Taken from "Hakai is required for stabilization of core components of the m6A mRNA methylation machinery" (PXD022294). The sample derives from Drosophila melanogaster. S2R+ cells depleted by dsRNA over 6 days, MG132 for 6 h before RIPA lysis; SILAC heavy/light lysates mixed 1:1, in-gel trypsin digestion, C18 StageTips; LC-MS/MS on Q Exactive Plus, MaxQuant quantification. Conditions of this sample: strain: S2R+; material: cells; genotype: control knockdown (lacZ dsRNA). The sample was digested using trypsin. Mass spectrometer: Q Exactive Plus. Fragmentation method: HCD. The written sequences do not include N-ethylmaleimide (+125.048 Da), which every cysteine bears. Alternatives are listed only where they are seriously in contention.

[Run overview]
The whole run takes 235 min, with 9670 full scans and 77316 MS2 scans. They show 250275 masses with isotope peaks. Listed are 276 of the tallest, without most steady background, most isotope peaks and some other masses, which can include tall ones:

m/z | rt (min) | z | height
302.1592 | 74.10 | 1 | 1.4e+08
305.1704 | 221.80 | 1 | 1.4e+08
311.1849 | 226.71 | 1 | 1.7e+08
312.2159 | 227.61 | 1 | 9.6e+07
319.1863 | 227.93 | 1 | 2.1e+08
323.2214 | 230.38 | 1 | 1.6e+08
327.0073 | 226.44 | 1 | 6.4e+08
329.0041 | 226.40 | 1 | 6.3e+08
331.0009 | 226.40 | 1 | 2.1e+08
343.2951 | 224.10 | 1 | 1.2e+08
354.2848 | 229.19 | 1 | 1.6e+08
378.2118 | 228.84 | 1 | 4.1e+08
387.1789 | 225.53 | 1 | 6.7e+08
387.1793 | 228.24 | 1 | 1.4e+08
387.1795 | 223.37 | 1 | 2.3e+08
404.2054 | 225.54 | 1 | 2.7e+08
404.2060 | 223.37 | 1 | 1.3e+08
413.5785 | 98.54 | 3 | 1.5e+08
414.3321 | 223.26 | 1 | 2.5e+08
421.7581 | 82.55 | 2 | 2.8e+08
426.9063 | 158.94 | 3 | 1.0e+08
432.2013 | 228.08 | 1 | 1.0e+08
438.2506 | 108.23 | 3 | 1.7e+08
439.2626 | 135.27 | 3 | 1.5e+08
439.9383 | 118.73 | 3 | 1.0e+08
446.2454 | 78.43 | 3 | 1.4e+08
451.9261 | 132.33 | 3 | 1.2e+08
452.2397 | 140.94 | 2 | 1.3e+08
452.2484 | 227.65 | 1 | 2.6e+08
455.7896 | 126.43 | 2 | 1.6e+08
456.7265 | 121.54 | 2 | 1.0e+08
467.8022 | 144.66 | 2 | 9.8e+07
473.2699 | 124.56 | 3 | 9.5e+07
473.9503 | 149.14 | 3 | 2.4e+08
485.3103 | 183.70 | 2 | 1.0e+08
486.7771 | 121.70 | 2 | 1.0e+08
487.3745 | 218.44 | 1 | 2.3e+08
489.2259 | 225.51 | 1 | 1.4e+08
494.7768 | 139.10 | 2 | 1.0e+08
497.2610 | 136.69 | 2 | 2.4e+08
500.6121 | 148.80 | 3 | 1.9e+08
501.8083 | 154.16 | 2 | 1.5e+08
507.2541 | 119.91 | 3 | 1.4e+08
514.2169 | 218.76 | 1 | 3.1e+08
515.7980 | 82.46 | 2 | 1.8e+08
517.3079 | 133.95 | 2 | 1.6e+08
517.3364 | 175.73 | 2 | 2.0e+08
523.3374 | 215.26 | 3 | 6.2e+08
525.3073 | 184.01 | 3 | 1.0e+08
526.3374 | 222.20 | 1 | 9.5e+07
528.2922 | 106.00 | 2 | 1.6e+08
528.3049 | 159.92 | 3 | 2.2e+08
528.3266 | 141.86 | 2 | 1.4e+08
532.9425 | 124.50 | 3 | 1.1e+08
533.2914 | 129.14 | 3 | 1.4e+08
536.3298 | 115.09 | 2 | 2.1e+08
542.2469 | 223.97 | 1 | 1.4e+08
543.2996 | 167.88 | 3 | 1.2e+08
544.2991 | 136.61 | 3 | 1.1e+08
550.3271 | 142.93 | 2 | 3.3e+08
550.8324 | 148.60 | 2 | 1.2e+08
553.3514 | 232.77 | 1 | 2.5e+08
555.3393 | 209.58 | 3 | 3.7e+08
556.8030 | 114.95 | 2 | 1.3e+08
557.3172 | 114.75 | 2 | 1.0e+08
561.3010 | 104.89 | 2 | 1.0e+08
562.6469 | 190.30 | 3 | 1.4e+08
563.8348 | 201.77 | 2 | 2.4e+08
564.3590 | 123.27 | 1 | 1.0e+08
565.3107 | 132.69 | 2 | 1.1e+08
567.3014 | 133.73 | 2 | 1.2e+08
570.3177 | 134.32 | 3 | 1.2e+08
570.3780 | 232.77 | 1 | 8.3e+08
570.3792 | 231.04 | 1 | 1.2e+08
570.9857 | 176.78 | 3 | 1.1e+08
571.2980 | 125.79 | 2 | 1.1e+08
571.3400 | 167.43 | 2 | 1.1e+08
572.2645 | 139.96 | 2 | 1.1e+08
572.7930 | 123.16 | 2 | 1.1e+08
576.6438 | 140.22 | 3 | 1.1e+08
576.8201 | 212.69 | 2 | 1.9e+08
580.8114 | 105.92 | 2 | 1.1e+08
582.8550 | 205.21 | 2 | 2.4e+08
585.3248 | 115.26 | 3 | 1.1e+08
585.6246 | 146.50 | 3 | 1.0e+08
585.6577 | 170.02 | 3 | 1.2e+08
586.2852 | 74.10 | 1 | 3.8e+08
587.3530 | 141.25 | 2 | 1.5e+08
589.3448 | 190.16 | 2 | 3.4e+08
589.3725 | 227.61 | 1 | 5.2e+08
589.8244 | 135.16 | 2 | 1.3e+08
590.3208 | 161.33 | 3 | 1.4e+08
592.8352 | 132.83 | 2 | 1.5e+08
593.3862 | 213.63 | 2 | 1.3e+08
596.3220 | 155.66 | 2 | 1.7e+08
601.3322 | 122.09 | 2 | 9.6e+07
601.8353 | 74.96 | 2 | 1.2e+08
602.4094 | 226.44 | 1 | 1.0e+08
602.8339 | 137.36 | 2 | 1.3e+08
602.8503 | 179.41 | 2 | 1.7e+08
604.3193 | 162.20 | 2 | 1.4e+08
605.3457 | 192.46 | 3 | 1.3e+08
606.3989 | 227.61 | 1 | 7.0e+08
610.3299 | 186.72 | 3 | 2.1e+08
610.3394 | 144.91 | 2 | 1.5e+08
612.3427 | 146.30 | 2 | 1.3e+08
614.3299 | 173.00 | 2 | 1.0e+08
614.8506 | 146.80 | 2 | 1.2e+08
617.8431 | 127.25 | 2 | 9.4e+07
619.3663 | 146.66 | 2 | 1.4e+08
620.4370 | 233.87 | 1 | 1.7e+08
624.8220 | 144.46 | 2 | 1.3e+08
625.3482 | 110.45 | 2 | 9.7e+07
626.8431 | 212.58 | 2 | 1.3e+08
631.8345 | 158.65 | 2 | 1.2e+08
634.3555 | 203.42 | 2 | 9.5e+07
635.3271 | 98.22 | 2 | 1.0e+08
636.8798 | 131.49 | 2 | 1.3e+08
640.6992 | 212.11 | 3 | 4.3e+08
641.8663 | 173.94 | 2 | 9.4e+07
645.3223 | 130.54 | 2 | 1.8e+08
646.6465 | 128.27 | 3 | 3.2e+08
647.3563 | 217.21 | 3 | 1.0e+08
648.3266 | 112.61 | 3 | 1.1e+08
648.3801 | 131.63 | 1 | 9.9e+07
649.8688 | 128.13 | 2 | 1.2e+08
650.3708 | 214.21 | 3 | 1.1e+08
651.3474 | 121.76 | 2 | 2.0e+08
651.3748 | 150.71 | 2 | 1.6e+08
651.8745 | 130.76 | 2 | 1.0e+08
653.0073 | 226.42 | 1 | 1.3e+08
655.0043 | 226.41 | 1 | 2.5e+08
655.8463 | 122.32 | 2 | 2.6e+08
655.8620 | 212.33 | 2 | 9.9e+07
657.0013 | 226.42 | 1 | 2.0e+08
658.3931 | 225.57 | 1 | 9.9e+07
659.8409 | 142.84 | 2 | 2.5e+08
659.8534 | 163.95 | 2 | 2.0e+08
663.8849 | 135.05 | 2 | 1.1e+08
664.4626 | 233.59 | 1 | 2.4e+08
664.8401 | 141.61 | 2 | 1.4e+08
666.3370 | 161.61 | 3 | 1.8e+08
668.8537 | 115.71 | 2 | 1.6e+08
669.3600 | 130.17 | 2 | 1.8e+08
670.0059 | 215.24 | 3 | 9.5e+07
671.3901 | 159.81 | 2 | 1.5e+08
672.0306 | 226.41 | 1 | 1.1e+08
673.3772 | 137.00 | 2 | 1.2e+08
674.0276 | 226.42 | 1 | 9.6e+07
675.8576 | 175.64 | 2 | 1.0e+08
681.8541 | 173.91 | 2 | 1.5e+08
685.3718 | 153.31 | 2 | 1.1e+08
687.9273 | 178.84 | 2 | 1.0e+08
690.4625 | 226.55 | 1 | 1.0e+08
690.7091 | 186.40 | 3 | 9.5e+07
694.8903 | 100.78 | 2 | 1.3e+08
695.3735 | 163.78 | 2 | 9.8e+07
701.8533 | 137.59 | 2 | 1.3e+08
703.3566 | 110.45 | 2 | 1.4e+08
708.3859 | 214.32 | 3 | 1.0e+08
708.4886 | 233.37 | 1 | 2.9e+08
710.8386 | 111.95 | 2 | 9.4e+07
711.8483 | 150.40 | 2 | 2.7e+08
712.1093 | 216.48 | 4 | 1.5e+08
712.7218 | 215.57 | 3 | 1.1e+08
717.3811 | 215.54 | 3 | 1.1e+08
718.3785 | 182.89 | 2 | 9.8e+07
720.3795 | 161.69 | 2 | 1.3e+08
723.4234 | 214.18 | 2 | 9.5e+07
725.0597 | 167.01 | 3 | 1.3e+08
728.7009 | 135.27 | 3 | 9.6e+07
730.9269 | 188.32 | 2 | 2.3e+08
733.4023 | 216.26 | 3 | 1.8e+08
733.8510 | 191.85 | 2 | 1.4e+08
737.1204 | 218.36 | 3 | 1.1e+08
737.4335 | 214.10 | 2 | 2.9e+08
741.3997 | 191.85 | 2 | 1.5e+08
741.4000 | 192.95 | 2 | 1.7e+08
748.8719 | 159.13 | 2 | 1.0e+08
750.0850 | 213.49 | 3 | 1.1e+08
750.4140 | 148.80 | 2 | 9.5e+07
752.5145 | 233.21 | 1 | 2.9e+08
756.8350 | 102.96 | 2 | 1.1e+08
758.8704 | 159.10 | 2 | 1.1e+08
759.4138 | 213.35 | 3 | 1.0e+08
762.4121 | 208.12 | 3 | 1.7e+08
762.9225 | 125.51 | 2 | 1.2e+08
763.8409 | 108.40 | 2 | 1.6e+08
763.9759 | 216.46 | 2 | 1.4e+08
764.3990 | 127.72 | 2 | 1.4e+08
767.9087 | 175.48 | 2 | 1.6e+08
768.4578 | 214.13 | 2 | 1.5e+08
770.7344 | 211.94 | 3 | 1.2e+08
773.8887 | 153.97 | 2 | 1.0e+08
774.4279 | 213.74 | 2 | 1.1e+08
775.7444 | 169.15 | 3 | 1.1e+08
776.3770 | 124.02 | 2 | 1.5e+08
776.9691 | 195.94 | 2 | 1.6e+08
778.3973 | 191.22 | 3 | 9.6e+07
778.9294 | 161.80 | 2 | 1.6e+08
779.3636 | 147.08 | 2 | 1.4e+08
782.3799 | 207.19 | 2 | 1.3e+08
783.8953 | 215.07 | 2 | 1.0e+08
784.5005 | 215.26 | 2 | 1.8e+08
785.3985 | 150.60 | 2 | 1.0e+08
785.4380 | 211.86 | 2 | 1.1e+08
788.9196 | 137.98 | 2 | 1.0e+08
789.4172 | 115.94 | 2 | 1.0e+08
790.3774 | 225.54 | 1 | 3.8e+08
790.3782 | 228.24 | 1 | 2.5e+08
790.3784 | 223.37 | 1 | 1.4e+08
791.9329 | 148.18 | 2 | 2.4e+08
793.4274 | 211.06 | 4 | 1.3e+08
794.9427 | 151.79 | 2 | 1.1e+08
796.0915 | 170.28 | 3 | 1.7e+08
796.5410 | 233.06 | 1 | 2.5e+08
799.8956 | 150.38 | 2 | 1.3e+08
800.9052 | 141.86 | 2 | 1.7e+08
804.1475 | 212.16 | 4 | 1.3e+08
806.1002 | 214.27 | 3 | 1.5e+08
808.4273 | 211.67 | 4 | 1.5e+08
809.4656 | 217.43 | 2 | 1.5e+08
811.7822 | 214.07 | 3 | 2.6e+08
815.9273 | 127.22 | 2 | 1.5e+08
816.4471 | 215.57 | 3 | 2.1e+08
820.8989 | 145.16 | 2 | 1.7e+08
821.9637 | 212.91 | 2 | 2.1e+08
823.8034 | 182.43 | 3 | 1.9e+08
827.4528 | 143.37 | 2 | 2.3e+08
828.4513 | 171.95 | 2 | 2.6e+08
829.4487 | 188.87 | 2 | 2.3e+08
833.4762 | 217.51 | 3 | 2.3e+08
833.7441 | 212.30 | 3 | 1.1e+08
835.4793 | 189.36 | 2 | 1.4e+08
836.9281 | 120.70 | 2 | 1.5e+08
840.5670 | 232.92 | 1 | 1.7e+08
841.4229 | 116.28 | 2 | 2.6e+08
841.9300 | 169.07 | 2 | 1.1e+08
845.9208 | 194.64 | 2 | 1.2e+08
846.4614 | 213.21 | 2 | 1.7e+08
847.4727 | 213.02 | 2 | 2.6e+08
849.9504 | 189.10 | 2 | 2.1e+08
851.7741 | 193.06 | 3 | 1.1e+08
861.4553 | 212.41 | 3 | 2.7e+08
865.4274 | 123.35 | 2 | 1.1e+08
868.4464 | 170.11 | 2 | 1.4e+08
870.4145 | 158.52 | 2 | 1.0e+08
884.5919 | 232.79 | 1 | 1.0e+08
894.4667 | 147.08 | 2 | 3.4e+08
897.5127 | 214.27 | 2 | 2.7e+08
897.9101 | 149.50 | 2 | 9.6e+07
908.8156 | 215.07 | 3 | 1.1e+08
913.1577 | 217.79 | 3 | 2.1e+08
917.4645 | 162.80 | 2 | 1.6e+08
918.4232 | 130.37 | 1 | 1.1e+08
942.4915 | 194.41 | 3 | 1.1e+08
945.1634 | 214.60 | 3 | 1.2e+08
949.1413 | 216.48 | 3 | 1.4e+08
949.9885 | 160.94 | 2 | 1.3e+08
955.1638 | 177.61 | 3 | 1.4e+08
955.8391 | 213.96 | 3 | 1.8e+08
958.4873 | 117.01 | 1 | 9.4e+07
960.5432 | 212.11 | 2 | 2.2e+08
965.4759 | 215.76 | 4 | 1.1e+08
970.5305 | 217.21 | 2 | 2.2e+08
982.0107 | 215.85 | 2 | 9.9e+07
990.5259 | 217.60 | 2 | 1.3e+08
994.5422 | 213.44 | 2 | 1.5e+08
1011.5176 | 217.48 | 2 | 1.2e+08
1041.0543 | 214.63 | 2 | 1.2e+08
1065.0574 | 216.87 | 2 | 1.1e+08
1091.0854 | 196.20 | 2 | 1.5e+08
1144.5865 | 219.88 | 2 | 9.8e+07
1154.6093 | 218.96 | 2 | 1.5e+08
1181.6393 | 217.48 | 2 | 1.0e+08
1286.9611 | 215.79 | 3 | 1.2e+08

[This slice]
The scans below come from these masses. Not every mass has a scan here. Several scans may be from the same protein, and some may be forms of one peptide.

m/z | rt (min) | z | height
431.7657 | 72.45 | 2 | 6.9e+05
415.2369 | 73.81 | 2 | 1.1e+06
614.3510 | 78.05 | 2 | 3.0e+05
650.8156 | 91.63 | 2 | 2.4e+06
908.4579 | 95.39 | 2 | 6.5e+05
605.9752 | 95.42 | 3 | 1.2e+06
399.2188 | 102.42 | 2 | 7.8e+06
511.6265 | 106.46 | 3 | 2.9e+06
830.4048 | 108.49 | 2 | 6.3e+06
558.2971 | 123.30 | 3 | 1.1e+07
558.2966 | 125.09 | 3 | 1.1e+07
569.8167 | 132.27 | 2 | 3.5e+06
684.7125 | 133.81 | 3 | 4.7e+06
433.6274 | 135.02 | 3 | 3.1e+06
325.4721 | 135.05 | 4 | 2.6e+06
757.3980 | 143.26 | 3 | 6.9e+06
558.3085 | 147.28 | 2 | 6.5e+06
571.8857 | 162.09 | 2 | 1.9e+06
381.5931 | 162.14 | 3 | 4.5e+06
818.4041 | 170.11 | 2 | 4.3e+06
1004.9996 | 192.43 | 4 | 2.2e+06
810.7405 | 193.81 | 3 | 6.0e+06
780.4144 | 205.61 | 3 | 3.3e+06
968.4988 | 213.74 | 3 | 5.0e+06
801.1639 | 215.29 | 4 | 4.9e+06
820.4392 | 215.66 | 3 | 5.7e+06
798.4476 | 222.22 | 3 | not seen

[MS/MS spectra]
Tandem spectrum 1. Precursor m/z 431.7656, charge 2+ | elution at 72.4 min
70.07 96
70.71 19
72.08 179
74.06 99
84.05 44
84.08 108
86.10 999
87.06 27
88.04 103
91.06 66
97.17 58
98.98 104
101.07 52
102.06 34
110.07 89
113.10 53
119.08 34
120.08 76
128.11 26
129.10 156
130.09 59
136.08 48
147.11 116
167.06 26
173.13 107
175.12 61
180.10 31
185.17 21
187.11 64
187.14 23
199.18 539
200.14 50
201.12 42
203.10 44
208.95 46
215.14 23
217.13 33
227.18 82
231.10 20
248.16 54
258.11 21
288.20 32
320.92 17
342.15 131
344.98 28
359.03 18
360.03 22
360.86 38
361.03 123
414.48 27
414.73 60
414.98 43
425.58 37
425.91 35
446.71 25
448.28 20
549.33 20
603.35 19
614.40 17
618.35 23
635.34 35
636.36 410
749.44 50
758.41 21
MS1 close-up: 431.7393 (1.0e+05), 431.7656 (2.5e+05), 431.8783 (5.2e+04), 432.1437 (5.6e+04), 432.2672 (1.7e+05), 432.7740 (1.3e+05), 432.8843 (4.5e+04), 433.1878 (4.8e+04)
Peak labels:
mz,ion
86.10,Imm-L/I
199.18,a2
636.36,y6
129.10,y1-H2O
147.11,y1
84.08,Imm-K-NH3
173.13,int. IS-CO
74.06,Imm-T
227.18,b2
130.09,y1-NH3
248.16,y2
749.44,y7
201.12,int. IS
215.14,int. LT
618.35,y6-H2O
187.14,int. LT-CO
549.33,y5
448.28,y4
Best hit: LISTSLTK
Conf.: very high
Close rivals: -

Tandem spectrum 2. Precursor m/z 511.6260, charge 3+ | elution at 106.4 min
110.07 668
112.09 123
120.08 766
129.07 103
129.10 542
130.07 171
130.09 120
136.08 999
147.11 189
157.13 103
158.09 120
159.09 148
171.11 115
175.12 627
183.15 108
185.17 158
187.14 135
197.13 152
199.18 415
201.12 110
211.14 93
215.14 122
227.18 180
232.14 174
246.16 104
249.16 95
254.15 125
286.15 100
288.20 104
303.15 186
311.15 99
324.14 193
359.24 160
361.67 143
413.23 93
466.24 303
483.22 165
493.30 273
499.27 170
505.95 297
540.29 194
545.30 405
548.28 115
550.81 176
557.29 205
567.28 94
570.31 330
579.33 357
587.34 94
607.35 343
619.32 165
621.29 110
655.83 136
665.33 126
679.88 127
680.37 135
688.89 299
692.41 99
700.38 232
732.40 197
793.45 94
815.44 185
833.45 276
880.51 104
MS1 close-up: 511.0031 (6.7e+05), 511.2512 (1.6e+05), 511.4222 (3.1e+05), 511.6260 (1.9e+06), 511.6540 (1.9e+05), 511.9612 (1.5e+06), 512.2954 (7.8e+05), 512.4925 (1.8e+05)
Peak labels:
mz,ion
136.08,Imm-Y
175.12,y1
607.35,y11++
570.31,y5-NH3
505.95,precursor-NH3+++
833.45,b7
493.30,y9++
732.40,b6
303.15,b2-NH3
815.44,b7-H2O
550.81,y10++
499.27,y4-NH3
619.32,b5
679.88,b12++
112.09,Imm-R-NH3
158.09,y1-NH3
548.28,b4
587.34,y5
Best hit: YRIDALTIAANRR
Conf.: very high
Close rivals: -

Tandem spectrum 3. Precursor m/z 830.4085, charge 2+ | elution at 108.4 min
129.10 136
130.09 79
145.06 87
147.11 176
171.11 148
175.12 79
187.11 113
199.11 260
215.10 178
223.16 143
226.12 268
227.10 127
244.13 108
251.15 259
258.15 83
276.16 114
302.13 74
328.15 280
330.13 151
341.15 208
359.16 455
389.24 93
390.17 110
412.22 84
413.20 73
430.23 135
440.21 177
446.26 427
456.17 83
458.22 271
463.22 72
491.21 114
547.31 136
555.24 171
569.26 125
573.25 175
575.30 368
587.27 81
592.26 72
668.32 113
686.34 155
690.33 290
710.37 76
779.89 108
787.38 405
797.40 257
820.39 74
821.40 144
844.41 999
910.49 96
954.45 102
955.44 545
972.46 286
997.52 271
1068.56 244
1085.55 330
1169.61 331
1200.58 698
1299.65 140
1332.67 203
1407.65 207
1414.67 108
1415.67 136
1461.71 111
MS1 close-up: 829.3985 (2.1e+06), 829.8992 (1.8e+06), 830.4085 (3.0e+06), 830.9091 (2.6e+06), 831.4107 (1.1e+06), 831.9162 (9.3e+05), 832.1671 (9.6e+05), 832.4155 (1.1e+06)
Peak labels:
mz,ion
446.26,y4
1169.61,y11
328.15,b3
997.52,y9
199.11,b2
797.40,y7
1068.56,y10
1332.67,y12
147.11,y1
171.11,a2
821.40,precursor-H2O++
129.10,y1-H2O
547.31,y5
491.21,b4
1461.71,y13
390.17,int. PEY
779.89,y14++
910.49,y8
130.09,y1-NH3
710.37,y6
592.26,b5
463.22,a4
Best hit: TPEYTASLSYTPTTK
Conf.: very high
Close rivals: -

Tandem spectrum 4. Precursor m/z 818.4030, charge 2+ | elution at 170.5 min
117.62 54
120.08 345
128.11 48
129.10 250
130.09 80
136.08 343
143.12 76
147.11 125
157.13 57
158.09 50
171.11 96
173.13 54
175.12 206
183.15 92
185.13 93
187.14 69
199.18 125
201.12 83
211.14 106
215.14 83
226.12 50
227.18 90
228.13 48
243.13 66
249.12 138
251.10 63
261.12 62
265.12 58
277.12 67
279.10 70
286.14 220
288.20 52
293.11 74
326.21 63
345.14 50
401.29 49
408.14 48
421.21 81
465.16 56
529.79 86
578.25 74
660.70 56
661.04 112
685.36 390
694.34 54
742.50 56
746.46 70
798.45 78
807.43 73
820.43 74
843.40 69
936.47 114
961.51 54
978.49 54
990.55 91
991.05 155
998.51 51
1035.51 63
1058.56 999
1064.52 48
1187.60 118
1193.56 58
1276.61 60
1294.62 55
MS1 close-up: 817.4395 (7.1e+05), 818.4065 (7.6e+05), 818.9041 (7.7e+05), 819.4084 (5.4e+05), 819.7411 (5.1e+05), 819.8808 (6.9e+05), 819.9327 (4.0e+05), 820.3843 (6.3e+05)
Peak labels:
mz,ion
1058.56,y9
685.36,y6
136.08,Imm-Y
286.14,b3
175.12,y1
1187.60,y10
211.14,int. LP
171.11,b2
183.15,int. LP-CO
529.79,y9++
215.14,int. IE-CO
798.45,y7
143.12,a2
578.25,b5
293.11,int. YE
279.10,int. DY
243.13,int. IE
251.10,int. DY-CO
261.12,int. PY
265.12,int. YE-CO
961.51,y8
158.09,y1-NH3
408.14,int. DYE
228.13,int. NI
Best hit: GLDYEPYLPNIEGR
Conf.: very high
Close rivals: -

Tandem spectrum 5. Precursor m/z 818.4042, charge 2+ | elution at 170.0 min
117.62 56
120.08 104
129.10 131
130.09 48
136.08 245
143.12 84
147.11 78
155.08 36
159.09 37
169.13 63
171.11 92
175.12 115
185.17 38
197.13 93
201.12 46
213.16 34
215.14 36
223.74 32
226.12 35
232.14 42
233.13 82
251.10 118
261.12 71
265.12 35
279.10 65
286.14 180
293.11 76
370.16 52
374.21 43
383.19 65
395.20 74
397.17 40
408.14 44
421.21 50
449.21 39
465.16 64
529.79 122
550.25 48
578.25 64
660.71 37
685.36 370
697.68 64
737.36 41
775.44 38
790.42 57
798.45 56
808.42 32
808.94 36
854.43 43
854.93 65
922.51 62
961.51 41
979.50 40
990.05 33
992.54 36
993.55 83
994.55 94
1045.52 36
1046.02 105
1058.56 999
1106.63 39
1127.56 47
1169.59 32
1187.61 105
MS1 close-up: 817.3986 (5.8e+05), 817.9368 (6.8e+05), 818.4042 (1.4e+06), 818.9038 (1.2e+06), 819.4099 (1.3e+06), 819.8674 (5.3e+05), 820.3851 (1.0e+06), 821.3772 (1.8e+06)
Same precursor as scan 4 and at about the same time. Recurring here: that scan's b5, y1, y6, y7, y8, y9, y9++ and y10.
Peak labels:
mz,ion
1058.56,y9
685.36,y6
136.08,Imm-Y
286.14,b3
529.79,y9++
251.10,int. DY-CO
175.12,y1
1187.61,y10
171.11,b2
143.12,a2
233.13,int. PY-CO
293.11,int. YE
261.12,int. PY
279.10,int. DY
578.25,b5
798.45,y7
421.21,a4
550.25,a5
408.14,int. DYE
374.21,int. PYL
232.14,y2
961.51,y8
449.21,b4
265.12,int. YE-CO
1169.59,y10-H2O
Best hit: GLDYEPYLPNIEGR
Conf.: very high
Close rivals: -

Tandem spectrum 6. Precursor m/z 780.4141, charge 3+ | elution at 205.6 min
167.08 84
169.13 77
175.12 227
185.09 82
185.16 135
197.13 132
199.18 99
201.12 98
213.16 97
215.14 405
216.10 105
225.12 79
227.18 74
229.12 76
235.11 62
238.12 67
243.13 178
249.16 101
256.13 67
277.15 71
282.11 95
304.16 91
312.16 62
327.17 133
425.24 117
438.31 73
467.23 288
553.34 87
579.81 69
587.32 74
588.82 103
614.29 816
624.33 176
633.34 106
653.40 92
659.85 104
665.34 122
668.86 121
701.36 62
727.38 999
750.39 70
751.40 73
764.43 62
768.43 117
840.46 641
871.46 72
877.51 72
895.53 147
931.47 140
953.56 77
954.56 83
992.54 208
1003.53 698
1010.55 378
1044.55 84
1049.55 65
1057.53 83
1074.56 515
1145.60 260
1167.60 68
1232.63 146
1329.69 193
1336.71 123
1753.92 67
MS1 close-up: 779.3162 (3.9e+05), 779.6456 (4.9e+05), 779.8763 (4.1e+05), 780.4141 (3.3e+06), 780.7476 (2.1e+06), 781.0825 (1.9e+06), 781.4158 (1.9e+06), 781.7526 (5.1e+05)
Peak labels:
mz,ion
727.38,y5
614.29,y4
1003.53,y7
840.46,y6
1074.56,y8
215.14,a2
1010.55,b9
467.23,y3
1145.60,y9
175.12,y1
992.54,b9-H2O
1329.69,y11
243.13,b2
624.33,b12-H2O++
895.53,b8
1232.63,y10
185.16,int. VI-CO
327.17,int. PSAA
197.13,int. PV
1336.71,b13
665.34,y11++
668.86,b13++
425.24,int. PVID
633.34,b12++
216.10,int. SQ
659.85,b13-H2O++
588.82,b11-H2O++
249.16,int. YL-CO
199.18,int. LL-CO
201.12,int. IS
213.16,int. VI
304.16,y2
167.08,int. PS-H2O
1057.53,y8-NH3
185.09,int. PS
225.12,b2-H2O
169.13,int. PV-CO
229.12,int. ID
227.18,int. LL
438.31,int. KPVI
877.51,b8-H2O
277.15,int. YL
750.39,b14++
1753.92,y15
238.12,int. PSA-H2O
256.13,int. PSA
235.11,int. AY
312.16,b3-H2O
764.43,b7-H2O
Best hit: EISQKPVIDPSAAYLLFYER
Conf.: very high
Close rivals: -

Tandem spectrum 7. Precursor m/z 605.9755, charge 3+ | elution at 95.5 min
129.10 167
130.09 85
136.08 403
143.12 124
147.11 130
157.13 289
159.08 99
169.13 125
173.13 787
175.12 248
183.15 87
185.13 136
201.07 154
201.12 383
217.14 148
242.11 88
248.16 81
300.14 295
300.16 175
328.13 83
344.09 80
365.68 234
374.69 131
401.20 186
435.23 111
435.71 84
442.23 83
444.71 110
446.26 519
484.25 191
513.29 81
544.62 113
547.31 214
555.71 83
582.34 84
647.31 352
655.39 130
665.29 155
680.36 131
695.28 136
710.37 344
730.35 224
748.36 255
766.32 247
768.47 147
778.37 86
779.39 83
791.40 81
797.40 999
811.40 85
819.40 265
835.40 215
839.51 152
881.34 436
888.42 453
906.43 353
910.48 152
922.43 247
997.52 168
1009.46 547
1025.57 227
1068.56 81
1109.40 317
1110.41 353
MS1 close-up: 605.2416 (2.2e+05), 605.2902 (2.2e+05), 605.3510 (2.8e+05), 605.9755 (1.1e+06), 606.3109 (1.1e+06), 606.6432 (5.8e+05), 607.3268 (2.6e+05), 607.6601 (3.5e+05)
Compared with scan 3, the neutral mass is about 156.10 Da heavier. The peaks in common include scan 3's y1, y4, y5, y6, y7, y9 and y10. Moved by the same mass: scan 3's b3 to 484.25 (b4 here), b4 to 647.31 (b5 here), b5 to 748.36 (b6 here).
Peak labels:
mz,ion
797.40,y7
173.13,int. SL-CO
446.26,y4
888.42,b8-H2O
136.08,Imm-Y
201.12,int. SL
906.43,b8
647.31,b5
710.37,y6
819.40,b7
748.36,b6
365.68,b6-H2O++
730.35,b6-H2O
547.31,y5
484.25,b4
401.20,b7-H2O++
300.16,int. TPT
997.52,y9
129.10,y1-H2O
374.69,b6++
147.11,y1
444.71,b8-H2O++
159.08,int. AS
130.09,y1-NH3
779.39,y7-H2O
248.16,y2
1068.56,y10
791.40,a7
Best hit: RTPEYTASLSYTPTTK
Conf.: very high
Close rivals: -
Another precursor seems to contribute: VCDACYER [z=2] - y1 175.12, b2 328.13, y4 695.28, y5 766.32, y6 881.34, y7 1109.40

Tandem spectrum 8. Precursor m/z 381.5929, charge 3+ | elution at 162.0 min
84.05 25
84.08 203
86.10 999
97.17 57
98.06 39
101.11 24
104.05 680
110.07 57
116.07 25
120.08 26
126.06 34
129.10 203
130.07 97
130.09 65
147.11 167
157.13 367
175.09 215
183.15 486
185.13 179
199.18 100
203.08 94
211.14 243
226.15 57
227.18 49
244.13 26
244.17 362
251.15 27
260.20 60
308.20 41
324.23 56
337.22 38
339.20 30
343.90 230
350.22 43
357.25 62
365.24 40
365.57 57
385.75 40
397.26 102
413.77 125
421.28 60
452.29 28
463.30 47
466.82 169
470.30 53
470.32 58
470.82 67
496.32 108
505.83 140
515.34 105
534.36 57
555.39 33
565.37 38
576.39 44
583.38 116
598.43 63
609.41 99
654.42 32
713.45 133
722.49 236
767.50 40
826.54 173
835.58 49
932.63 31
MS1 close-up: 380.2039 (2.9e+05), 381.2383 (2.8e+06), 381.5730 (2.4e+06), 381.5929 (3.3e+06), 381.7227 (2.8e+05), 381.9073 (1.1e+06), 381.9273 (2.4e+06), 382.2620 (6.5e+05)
Peak labels:
mz,ion
86.10,Imm-L/I
183.15,a2
211.14,b2
722.49,y6
343.90,y9+++
84.08,Imm-K-NH3
129.10,y1-H2O
466.82,y8++
147.11,y1
496.32,y4
515.34,y9++
397.26,y3
199.18,int. IL-CO
609.41,y5
130.09,y1-NH3
421.28,b4
260.20,y2
534.36,b5
110.07,Imm-H
324.23,int. PIL
835.58,y7
227.18,int. IL
463.30,int. LIVH
350.22,int. IVH
308.20,b3
932.63,y8
251.15,int. HL
101.11,Imm-K
Best hit: LPPILIVHLK
Conf.: very high
Close rivals: -
Another precursor seems to contribute: MAILDKLLPK [z=3] - b2 203.08, y2 244.17, y3 357.25, y5 598.43, y6 713.45, y7 826.54

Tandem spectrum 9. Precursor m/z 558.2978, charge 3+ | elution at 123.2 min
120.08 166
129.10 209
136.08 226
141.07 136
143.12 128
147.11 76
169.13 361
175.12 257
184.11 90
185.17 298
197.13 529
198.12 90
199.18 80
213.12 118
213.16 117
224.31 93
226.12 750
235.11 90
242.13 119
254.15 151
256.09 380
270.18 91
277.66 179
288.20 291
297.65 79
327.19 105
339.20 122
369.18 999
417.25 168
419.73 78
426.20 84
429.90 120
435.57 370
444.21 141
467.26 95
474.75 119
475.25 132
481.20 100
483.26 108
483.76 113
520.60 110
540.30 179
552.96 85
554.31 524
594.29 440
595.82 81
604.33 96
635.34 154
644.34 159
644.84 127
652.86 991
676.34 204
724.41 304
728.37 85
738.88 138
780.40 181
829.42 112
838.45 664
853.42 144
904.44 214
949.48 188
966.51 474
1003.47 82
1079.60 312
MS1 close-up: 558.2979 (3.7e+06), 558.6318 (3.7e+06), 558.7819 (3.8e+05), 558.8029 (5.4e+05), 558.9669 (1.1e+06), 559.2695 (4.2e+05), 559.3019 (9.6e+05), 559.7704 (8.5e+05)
Peak labels:
mz,ion
966.51,y7
594.29,b5
1079.60,y8
136.08,Imm-Y
129.10,y1-H2O
949.48,y7-NH3
540.30,y8++
475.25,y7-NH3++
474.75,y7-H2O++
483.76,y7++
198.12,b2-H2O
297.65,b5++
147.11,y1
Best hit: KSNYTLNLRWYSK
Conf.: high
Close rivals: -

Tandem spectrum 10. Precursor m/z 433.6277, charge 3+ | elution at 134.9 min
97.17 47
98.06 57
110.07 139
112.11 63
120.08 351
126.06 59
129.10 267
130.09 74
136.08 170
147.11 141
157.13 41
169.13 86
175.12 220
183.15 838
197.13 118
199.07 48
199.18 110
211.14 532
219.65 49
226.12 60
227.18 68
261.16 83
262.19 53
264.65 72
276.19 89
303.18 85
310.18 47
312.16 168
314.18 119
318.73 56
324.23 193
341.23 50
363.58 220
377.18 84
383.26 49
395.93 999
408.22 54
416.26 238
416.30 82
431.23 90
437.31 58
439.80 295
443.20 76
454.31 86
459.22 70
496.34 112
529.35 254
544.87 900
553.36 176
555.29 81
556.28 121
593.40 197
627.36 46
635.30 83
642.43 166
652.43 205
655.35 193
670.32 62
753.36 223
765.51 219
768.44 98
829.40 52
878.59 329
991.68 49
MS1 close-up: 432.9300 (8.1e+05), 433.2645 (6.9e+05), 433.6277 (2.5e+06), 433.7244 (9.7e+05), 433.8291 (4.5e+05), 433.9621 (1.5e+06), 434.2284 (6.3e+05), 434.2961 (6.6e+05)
Relative to scan 8, the neutral mass is about 156.10 Da heavier. Shared peaks include scan 8's b2. Shifted by that mass: that scan's y2 to 416.30 (y3 here), y3 to 553.36 (y4 here), y4 to 652.43 (y5 here), y5 to 765.51 (y6 here), y6 to 878.59 (y7 here).
Peak labels:
mz,ion
395.93,y10+++
544.87,y9++
183.15,a2
211.14,b2
878.59,y7
439.80,y7++
175.12,y1
363.58,y9+++
765.51,y6
652.43,y5
593.40,y10++
324.23,int. PIL
553.36,y4
110.07,Imm-H
496.34,y8++
199.18,int. IL-CO
416.30,y3
227.18,int. IL
437.31,int. PILI
383.26,y6++
991.68,y8
Best hit: LPPILIVHLKR
Conf.: very high
Close rivals: -

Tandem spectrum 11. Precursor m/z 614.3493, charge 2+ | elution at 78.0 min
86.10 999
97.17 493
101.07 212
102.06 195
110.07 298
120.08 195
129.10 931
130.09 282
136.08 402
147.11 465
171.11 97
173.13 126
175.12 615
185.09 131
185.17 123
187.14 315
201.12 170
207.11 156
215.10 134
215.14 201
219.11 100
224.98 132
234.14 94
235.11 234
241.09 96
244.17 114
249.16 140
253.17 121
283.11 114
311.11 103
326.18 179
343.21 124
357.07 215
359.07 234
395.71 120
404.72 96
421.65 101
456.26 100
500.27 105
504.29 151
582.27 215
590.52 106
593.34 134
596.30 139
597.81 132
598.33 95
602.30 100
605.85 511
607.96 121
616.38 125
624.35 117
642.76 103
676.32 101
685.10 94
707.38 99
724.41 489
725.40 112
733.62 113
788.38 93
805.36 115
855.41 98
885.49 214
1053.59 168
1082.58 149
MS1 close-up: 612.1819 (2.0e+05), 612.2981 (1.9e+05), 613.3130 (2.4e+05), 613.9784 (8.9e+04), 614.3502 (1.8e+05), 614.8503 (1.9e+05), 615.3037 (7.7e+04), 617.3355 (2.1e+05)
Peak labels:
mz,ion
86.10,Imm-L/I
175.12,y1
605.85,precursor-NH3++
724.41,y7
136.08,Imm-Y
235.11,b2
885.49,b8
326.18,y3-NH3
1053.59,b10
207.11,a2
504.29,b4
343.21,y3
707.38,y7-NH3
Best hit: AYLRPGNLPAR
Conf.: very low
Close rivals: -

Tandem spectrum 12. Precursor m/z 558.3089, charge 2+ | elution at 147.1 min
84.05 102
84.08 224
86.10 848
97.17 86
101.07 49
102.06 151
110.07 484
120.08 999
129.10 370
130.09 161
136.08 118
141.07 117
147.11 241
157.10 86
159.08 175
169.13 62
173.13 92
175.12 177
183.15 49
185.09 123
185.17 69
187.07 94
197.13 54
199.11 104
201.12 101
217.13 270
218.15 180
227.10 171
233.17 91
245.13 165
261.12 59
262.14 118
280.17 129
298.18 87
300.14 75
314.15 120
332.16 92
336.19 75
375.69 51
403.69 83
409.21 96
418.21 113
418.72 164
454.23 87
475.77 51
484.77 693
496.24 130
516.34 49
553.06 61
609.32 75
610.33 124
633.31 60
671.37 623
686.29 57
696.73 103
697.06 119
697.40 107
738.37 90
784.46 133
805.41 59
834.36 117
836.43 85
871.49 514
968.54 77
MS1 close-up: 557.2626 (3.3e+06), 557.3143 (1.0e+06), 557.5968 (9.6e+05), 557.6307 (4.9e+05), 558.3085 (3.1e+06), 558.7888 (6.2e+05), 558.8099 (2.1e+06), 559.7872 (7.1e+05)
Peak labels:
mz,ion
120.08,Imm-F
86.10,Imm-L/I
484.77,y9++
671.37,y6
871.49,y8
129.10,y1-H2O
217.13,a2
147.11,y1
84.08,Imm-K-NH3
218.15,y2
245.13,b2
130.09,y1-NH3
102.06,Imm-E
784.46,y7
280.17,int. PSL-H2O
185.09,int. PS
314.15,b3-H2O
84.05,Imm-E-H2O
201.12,y2-NH3
332.16,b3
298.18,int. PSL
454.23,int. PNLE
157.10,int. PS-CO
968.54,y9
336.19,y6++
475.77,y9-H2O++
Best hit: FPSLPNLEAK
Conf.: very high
Close rivals: -

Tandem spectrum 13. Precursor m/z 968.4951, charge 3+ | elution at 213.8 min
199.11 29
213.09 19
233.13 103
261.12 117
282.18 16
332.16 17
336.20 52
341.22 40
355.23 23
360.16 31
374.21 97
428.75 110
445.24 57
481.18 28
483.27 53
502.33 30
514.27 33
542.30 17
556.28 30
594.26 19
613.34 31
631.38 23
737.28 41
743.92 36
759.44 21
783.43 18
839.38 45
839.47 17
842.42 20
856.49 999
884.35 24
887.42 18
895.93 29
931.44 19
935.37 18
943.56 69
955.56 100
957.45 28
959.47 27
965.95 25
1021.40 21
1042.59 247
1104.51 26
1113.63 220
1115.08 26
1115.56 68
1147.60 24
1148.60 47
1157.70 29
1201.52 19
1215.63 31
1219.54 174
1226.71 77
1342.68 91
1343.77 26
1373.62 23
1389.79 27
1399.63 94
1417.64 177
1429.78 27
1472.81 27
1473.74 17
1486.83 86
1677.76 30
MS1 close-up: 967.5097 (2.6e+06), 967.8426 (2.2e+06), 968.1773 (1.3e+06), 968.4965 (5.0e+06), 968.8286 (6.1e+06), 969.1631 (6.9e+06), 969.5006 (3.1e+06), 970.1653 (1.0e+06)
Peak labels:
mz,ion
856.49,y7
1042.59,y9
1113.63,y10
1417.64,b12
1219.54,b10
261.12,int. PY
428.75,y7++
233.13,int. PY-CO
955.56,y8
374.21,int. PYL
1399.63,b12-H2O
1486.83,y13
1226.71,y11
445.24,int. PYLA
483.27,b4
336.20,b3
839.38,b14++
737.28,int. PFDDFD
743.92,y13++
360.16,int. PFD
1677.76,b14
502.33,y4
199.11,int. PT
895.93,b15++
957.45,b8
1389.79,y12
1104.51,b9
965.95,b17-H2O++
759.44,y6
842.42,b7
213.09,int. DP
1201.52,b10-H2O
931.44,b16++
839.47,y7-NH3
Best hit: VVHFPFDDFDPTPYLASVPQETILR
Conf.: very high
Close rivals: -

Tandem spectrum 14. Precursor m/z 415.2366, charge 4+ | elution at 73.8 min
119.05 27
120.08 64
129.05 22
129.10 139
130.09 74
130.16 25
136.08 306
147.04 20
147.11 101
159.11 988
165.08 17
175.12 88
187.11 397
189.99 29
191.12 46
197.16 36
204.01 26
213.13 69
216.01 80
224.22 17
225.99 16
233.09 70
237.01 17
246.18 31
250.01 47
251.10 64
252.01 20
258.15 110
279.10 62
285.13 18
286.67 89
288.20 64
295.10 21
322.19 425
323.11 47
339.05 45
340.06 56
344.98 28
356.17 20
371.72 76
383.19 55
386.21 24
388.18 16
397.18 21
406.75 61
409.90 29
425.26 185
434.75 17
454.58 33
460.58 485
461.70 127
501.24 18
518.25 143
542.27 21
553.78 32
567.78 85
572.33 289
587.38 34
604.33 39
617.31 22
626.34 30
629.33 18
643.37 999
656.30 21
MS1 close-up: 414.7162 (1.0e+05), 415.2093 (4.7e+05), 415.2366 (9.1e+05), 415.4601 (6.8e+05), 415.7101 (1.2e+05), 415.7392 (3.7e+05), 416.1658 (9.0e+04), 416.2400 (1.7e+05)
Peak labels: no assignments
Best hit: unknown

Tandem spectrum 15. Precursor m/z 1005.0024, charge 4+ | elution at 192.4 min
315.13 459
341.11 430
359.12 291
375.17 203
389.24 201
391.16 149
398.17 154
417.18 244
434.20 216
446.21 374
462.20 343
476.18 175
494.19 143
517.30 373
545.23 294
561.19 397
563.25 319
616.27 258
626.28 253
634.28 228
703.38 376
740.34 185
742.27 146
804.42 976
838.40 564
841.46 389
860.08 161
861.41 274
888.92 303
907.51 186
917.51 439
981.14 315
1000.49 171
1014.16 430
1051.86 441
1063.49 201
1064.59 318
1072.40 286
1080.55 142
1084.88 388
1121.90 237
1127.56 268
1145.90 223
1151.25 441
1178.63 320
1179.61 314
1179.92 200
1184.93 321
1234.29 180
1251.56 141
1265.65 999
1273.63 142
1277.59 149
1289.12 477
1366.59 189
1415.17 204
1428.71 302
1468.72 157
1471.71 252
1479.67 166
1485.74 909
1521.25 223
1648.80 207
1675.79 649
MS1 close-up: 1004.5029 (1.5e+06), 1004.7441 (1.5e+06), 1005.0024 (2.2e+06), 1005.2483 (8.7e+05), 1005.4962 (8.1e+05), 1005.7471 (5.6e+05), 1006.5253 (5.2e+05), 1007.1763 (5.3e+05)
Peak labels: no assignments
Best hit: no peptide assigned

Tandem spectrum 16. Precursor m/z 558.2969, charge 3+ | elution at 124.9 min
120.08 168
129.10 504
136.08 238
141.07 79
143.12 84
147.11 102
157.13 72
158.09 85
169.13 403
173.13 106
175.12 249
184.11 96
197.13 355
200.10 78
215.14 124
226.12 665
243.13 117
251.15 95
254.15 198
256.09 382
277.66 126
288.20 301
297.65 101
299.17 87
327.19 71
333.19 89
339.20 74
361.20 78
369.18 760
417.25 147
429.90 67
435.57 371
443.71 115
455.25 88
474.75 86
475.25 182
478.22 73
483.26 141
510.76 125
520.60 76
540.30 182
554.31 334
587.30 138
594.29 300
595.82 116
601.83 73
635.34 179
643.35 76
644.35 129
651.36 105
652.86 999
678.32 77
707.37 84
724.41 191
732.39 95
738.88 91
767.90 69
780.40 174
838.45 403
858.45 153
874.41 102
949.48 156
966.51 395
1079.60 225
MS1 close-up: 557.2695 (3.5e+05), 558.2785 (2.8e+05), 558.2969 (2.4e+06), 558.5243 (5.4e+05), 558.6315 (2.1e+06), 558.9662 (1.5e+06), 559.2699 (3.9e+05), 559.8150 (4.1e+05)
The same precursor as scan 9, but 2 min later. The peaks in common include that scan's b5, b5++, y1, y7, y8 and y8++.
Peak labels:
mz,ion
129.10,y1-H2O
966.51,y7
594.29,b5
136.08,Imm-Y
1079.60,y8
540.30,y8++
475.25,y7-NH3++
949.48,y7-NH3
147.11,y1
297.65,b5++
474.75,y7-H2O++
707.37,b6
Best hit: KSNYTLNLRWYSK
Conf.: moderate
Close rivals: -

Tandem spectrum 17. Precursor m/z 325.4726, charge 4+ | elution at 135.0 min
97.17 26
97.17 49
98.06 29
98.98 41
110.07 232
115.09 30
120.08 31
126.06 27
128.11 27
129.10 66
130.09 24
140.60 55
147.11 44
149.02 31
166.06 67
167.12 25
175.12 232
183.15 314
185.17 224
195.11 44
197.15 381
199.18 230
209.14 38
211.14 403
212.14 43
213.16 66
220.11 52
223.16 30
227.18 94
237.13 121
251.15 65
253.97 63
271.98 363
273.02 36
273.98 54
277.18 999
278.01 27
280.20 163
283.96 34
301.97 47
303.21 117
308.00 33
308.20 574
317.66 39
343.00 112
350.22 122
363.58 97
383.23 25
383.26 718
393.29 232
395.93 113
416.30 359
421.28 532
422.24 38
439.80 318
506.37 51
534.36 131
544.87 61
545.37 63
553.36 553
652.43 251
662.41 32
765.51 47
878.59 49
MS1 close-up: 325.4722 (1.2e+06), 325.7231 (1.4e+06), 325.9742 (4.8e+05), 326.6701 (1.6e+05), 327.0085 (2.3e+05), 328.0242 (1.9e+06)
The same neutral mass as scan 10, at another charge and at about the same time. Recurring here: scan 10's y5, y6, y6++, y7, y7++, y9++, y9+++ and y10+++.
Peak labels:
mz,ion
277.18,y4++
383.26,y6++
308.20,b3
553.36,y4
421.28,b4
211.14,b2
416.30,y3
439.80,y7++
183.15,a2
652.43,y5
175.12,y1
110.07,Imm-H
393.29,a4
199.18,int. IL-CO
185.17,int. IV-CO
280.20,a3
534.36,b5
350.22,int. IVH
237.13,int. VH
303.21,y2
395.93,y10+++
363.58,y9+++
227.18,int. IL
213.16,int. IV
251.15,int. HL
545.37,y9++ isotope
544.87,y9++
506.37,a5
878.59,y7
765.51,y6
195.11,int. PP
209.14,int. VH-CO
223.16,int. HL-CO
167.12,int. PP-CO
Best hit: LPPILIVHLKR
Conf.: very high
Close rivals: -

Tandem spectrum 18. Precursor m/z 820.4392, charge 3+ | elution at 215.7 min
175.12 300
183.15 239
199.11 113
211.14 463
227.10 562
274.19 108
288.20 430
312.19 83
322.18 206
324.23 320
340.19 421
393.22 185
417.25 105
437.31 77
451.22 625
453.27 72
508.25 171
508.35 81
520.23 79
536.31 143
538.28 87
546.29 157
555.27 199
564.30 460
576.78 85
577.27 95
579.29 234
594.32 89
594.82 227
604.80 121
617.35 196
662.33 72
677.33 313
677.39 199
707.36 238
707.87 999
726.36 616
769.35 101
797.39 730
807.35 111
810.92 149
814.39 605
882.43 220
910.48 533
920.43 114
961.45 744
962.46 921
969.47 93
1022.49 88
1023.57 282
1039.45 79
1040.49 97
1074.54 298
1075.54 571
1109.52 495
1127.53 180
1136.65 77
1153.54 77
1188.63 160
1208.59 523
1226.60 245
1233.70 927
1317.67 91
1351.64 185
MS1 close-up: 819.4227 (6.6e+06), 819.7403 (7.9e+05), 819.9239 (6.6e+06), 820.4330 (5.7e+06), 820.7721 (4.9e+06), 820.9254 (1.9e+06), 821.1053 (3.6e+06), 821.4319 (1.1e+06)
Peak labels:
mz,ion
1233.70,y11
797.39,y7
726.36,y6
910.48,y8
1208.59,b13-H2O
1109.52,b12-H2O
324.23,int. PLL
175.12,y1
1023.57,y9
1226.60,b13
579.29,y5
882.43,b9
555.27,b12-H2O++
617.35,y11++
393.22,y3
1127.53,b12
508.25,y4
604.80,b13-H2O++
769.35,b8
969.47,b10
1022.49,b11-H2O
508.35,int. PLLLA
1136.65,y10
437.31,int. PLLL
662.33,b14++
Best hit: AASSVHTDISASVPLLLAFADFAR
Conf.: very high
Close rivals: -

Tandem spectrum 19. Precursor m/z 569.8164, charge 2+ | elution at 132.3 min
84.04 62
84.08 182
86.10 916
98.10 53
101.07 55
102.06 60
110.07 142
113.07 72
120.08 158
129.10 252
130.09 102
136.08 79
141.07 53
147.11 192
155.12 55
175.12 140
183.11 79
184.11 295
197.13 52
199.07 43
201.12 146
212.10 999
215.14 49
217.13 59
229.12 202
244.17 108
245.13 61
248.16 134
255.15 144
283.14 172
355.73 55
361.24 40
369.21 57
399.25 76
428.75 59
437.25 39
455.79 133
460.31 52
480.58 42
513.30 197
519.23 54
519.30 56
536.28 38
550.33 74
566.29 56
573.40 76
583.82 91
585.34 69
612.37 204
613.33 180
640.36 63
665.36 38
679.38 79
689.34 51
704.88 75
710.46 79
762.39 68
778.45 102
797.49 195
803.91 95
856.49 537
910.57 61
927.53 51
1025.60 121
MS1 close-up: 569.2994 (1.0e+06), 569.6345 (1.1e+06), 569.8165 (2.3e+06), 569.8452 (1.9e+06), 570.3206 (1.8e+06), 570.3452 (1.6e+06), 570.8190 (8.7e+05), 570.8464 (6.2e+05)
Peak labels: no assignments
Best hit: none found
Some peaks fit a peptide that may have been co-isolated: IDISHLVITK [z=2] - y1 147.11, b2 229.12, y2 248.16, y3 361.24, y4 460.31, b5 566.29, y5 573.40, b6 679.38, y6 710.46, b7 778.45, y7 797.49, y8 910.57, y9 1025.60

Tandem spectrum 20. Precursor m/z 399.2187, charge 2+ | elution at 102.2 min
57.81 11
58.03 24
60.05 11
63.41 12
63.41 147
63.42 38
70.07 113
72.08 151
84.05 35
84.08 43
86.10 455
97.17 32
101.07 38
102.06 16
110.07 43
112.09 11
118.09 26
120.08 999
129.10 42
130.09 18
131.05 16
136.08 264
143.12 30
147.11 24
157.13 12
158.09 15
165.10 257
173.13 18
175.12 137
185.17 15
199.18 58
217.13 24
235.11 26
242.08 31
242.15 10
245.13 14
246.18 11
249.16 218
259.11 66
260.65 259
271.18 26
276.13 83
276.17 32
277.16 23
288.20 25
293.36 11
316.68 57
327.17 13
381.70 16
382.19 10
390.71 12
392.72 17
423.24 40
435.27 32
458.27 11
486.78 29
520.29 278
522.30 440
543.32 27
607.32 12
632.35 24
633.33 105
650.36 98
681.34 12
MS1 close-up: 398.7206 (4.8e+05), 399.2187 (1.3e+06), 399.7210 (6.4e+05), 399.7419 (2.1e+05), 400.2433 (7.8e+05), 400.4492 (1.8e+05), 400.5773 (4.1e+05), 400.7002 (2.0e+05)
Peak labels: no assignments
Best hit: not identified

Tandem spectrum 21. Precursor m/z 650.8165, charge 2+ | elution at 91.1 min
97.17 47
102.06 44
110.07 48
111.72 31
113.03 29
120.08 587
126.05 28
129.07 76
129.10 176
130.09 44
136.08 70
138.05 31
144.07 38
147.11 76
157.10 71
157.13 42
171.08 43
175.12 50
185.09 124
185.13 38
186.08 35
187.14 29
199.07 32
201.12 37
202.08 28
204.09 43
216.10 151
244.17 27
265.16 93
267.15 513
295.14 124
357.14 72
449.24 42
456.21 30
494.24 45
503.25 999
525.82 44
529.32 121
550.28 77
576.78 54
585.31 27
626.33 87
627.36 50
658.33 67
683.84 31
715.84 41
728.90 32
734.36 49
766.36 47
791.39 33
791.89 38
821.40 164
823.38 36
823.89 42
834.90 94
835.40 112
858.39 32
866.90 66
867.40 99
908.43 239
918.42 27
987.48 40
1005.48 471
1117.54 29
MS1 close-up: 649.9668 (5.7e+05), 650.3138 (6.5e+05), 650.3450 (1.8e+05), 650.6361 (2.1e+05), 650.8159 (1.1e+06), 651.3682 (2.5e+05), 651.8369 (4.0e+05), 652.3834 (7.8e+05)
Peak labels: no assignments
Best hit: none found
Some peaks fit a peptide that may have been co-isolated: FFPSGDVTTSNK [z=2] - y1 147.11, b2 295.14, y4 449.24, y5 550.28, y8 821.40, y9 908.43, y10 1005.48

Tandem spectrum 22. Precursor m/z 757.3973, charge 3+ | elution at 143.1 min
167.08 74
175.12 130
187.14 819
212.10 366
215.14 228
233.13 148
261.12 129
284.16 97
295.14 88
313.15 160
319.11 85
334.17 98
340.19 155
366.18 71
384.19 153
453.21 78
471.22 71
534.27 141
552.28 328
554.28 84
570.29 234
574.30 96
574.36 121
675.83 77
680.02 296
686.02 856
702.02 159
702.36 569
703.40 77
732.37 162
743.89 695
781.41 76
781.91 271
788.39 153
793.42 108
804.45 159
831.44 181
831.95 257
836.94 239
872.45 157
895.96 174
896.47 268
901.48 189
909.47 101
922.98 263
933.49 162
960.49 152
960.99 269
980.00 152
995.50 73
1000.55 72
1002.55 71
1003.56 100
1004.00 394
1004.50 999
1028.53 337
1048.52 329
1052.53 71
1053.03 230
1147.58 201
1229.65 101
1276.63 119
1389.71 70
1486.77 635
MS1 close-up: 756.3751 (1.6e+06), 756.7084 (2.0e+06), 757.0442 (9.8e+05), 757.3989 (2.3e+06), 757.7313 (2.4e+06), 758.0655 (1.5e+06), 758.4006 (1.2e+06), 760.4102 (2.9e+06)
Peak labels:
mz,ion
686.02,y19+++
187.14,a2
743.89,y13++
1486.77,y13
1028.53,y19++
1048.52,y9
922.98,y17++
836.94,y15++
570.29,int. PNTASV
215.14,b2
1147.58,y10
933.49,y8
313.15,int. PNT
804.45,y7
872.45,y16++
340.19,int. PLE
384.19,int. PNTA
980.00,y18++
574.36,y5
1276.63,y11
793.42,y14++
284.16,int. SVP
574.30,y10++
295.14,int. PNT-H2O
554.28,int. PLEVD
703.40,y6
471.22,int. PNTAS
1389.71,y12
Best hit: TLPNTASVPLEVDETEGELKK
Conf.: very high
Close rivals: -

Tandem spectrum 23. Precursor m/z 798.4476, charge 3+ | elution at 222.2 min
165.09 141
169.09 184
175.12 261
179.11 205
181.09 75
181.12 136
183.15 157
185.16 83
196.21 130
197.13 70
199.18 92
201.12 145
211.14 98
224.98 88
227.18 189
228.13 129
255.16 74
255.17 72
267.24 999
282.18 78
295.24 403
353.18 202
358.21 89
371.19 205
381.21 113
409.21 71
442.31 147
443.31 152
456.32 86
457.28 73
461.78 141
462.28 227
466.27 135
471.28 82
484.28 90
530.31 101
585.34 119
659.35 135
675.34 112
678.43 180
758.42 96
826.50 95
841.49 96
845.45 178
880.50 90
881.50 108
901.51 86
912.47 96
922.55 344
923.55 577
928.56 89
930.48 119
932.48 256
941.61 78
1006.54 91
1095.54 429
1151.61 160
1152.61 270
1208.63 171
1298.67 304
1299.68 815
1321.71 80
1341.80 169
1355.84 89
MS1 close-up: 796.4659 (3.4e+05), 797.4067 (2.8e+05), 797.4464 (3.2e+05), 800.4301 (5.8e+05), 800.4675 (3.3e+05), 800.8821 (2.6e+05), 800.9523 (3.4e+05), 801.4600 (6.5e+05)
Peak labels: no assignments
Best hit: no confident match

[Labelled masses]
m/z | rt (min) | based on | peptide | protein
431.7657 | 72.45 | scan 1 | LISTSLTK | Usp32
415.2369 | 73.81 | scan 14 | unknown | -
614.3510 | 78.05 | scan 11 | AYLRPGNLPAR (only a guess) | FI19410p1 (H5V8B2), if the peptide is right
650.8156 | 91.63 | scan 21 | unknown | -
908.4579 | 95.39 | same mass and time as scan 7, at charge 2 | RTPEYTASLSYTPTTK | Usp32
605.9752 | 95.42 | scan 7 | RTPEYTASLSYTPTTK | Usp32
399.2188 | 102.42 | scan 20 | unknown | -
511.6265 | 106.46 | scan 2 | YRIDALTIAANRR | FI19410p1 (H5V8B2)
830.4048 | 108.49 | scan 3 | TPEYTASLSYTPTTK | Usp32
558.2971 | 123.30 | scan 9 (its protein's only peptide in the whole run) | KSNYTLNLRWYSK | Uncharacterized protein, isoform B (Q0KI25) (rests on one peptide)
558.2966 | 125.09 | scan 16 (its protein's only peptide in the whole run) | KSNYTLNLRWYSK (uncertain) | Uncharacterized protein, isoform B (Q0KI25), if the peptide is right (rests on one peptide)
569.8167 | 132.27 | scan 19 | unknown | -
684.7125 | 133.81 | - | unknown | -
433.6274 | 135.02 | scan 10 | LPPILIVHLKR | Usp32
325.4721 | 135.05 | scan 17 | LPPILIVHLKR | Usp32
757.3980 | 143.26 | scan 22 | TLPNTASVPLEVDETEGELKK | Usp32
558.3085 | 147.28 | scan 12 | FPSLPNLEAK | Usp32
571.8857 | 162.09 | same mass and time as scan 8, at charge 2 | LPPILIVHLK | Usp32
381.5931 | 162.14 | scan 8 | LPPILIVHLK | Usp32
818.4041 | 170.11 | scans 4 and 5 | GLDYEPYLPNIEGR | Usp32
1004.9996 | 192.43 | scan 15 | unknown | -
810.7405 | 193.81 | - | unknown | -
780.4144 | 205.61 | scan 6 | EISQKPVIDPSAAYLLFYER | Usp32
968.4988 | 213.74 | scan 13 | VVHFPFDDFDPTPYLASVPQETILR | Usp32
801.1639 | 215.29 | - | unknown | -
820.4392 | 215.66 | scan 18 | AASSVHTDISASVPLLLAFADFAR | FI19410p1 (H5V8B2)
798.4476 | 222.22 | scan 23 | unknown | -

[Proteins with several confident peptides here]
- Scans 1, 3, 4, 5, 6, 7, 8, 10, 12, 13, 17 and 22: 10 peptides of Ubiquitin carboxyl-terminal hydrolase 32 (Usp32, M9PD06). These scans cover residues 1354-1379, 1463-1473, 1487-1511, 1583-1590, 1655-1674 and 1676-1710 of its 1715 residues.
- Scans 2 and 18: 2 peptides of FI19410p1 (CG3033-RA, H5V8B2). These scans cover residues 154-177 and 324-336 of its 675 residues. Scan 11 may belong here too.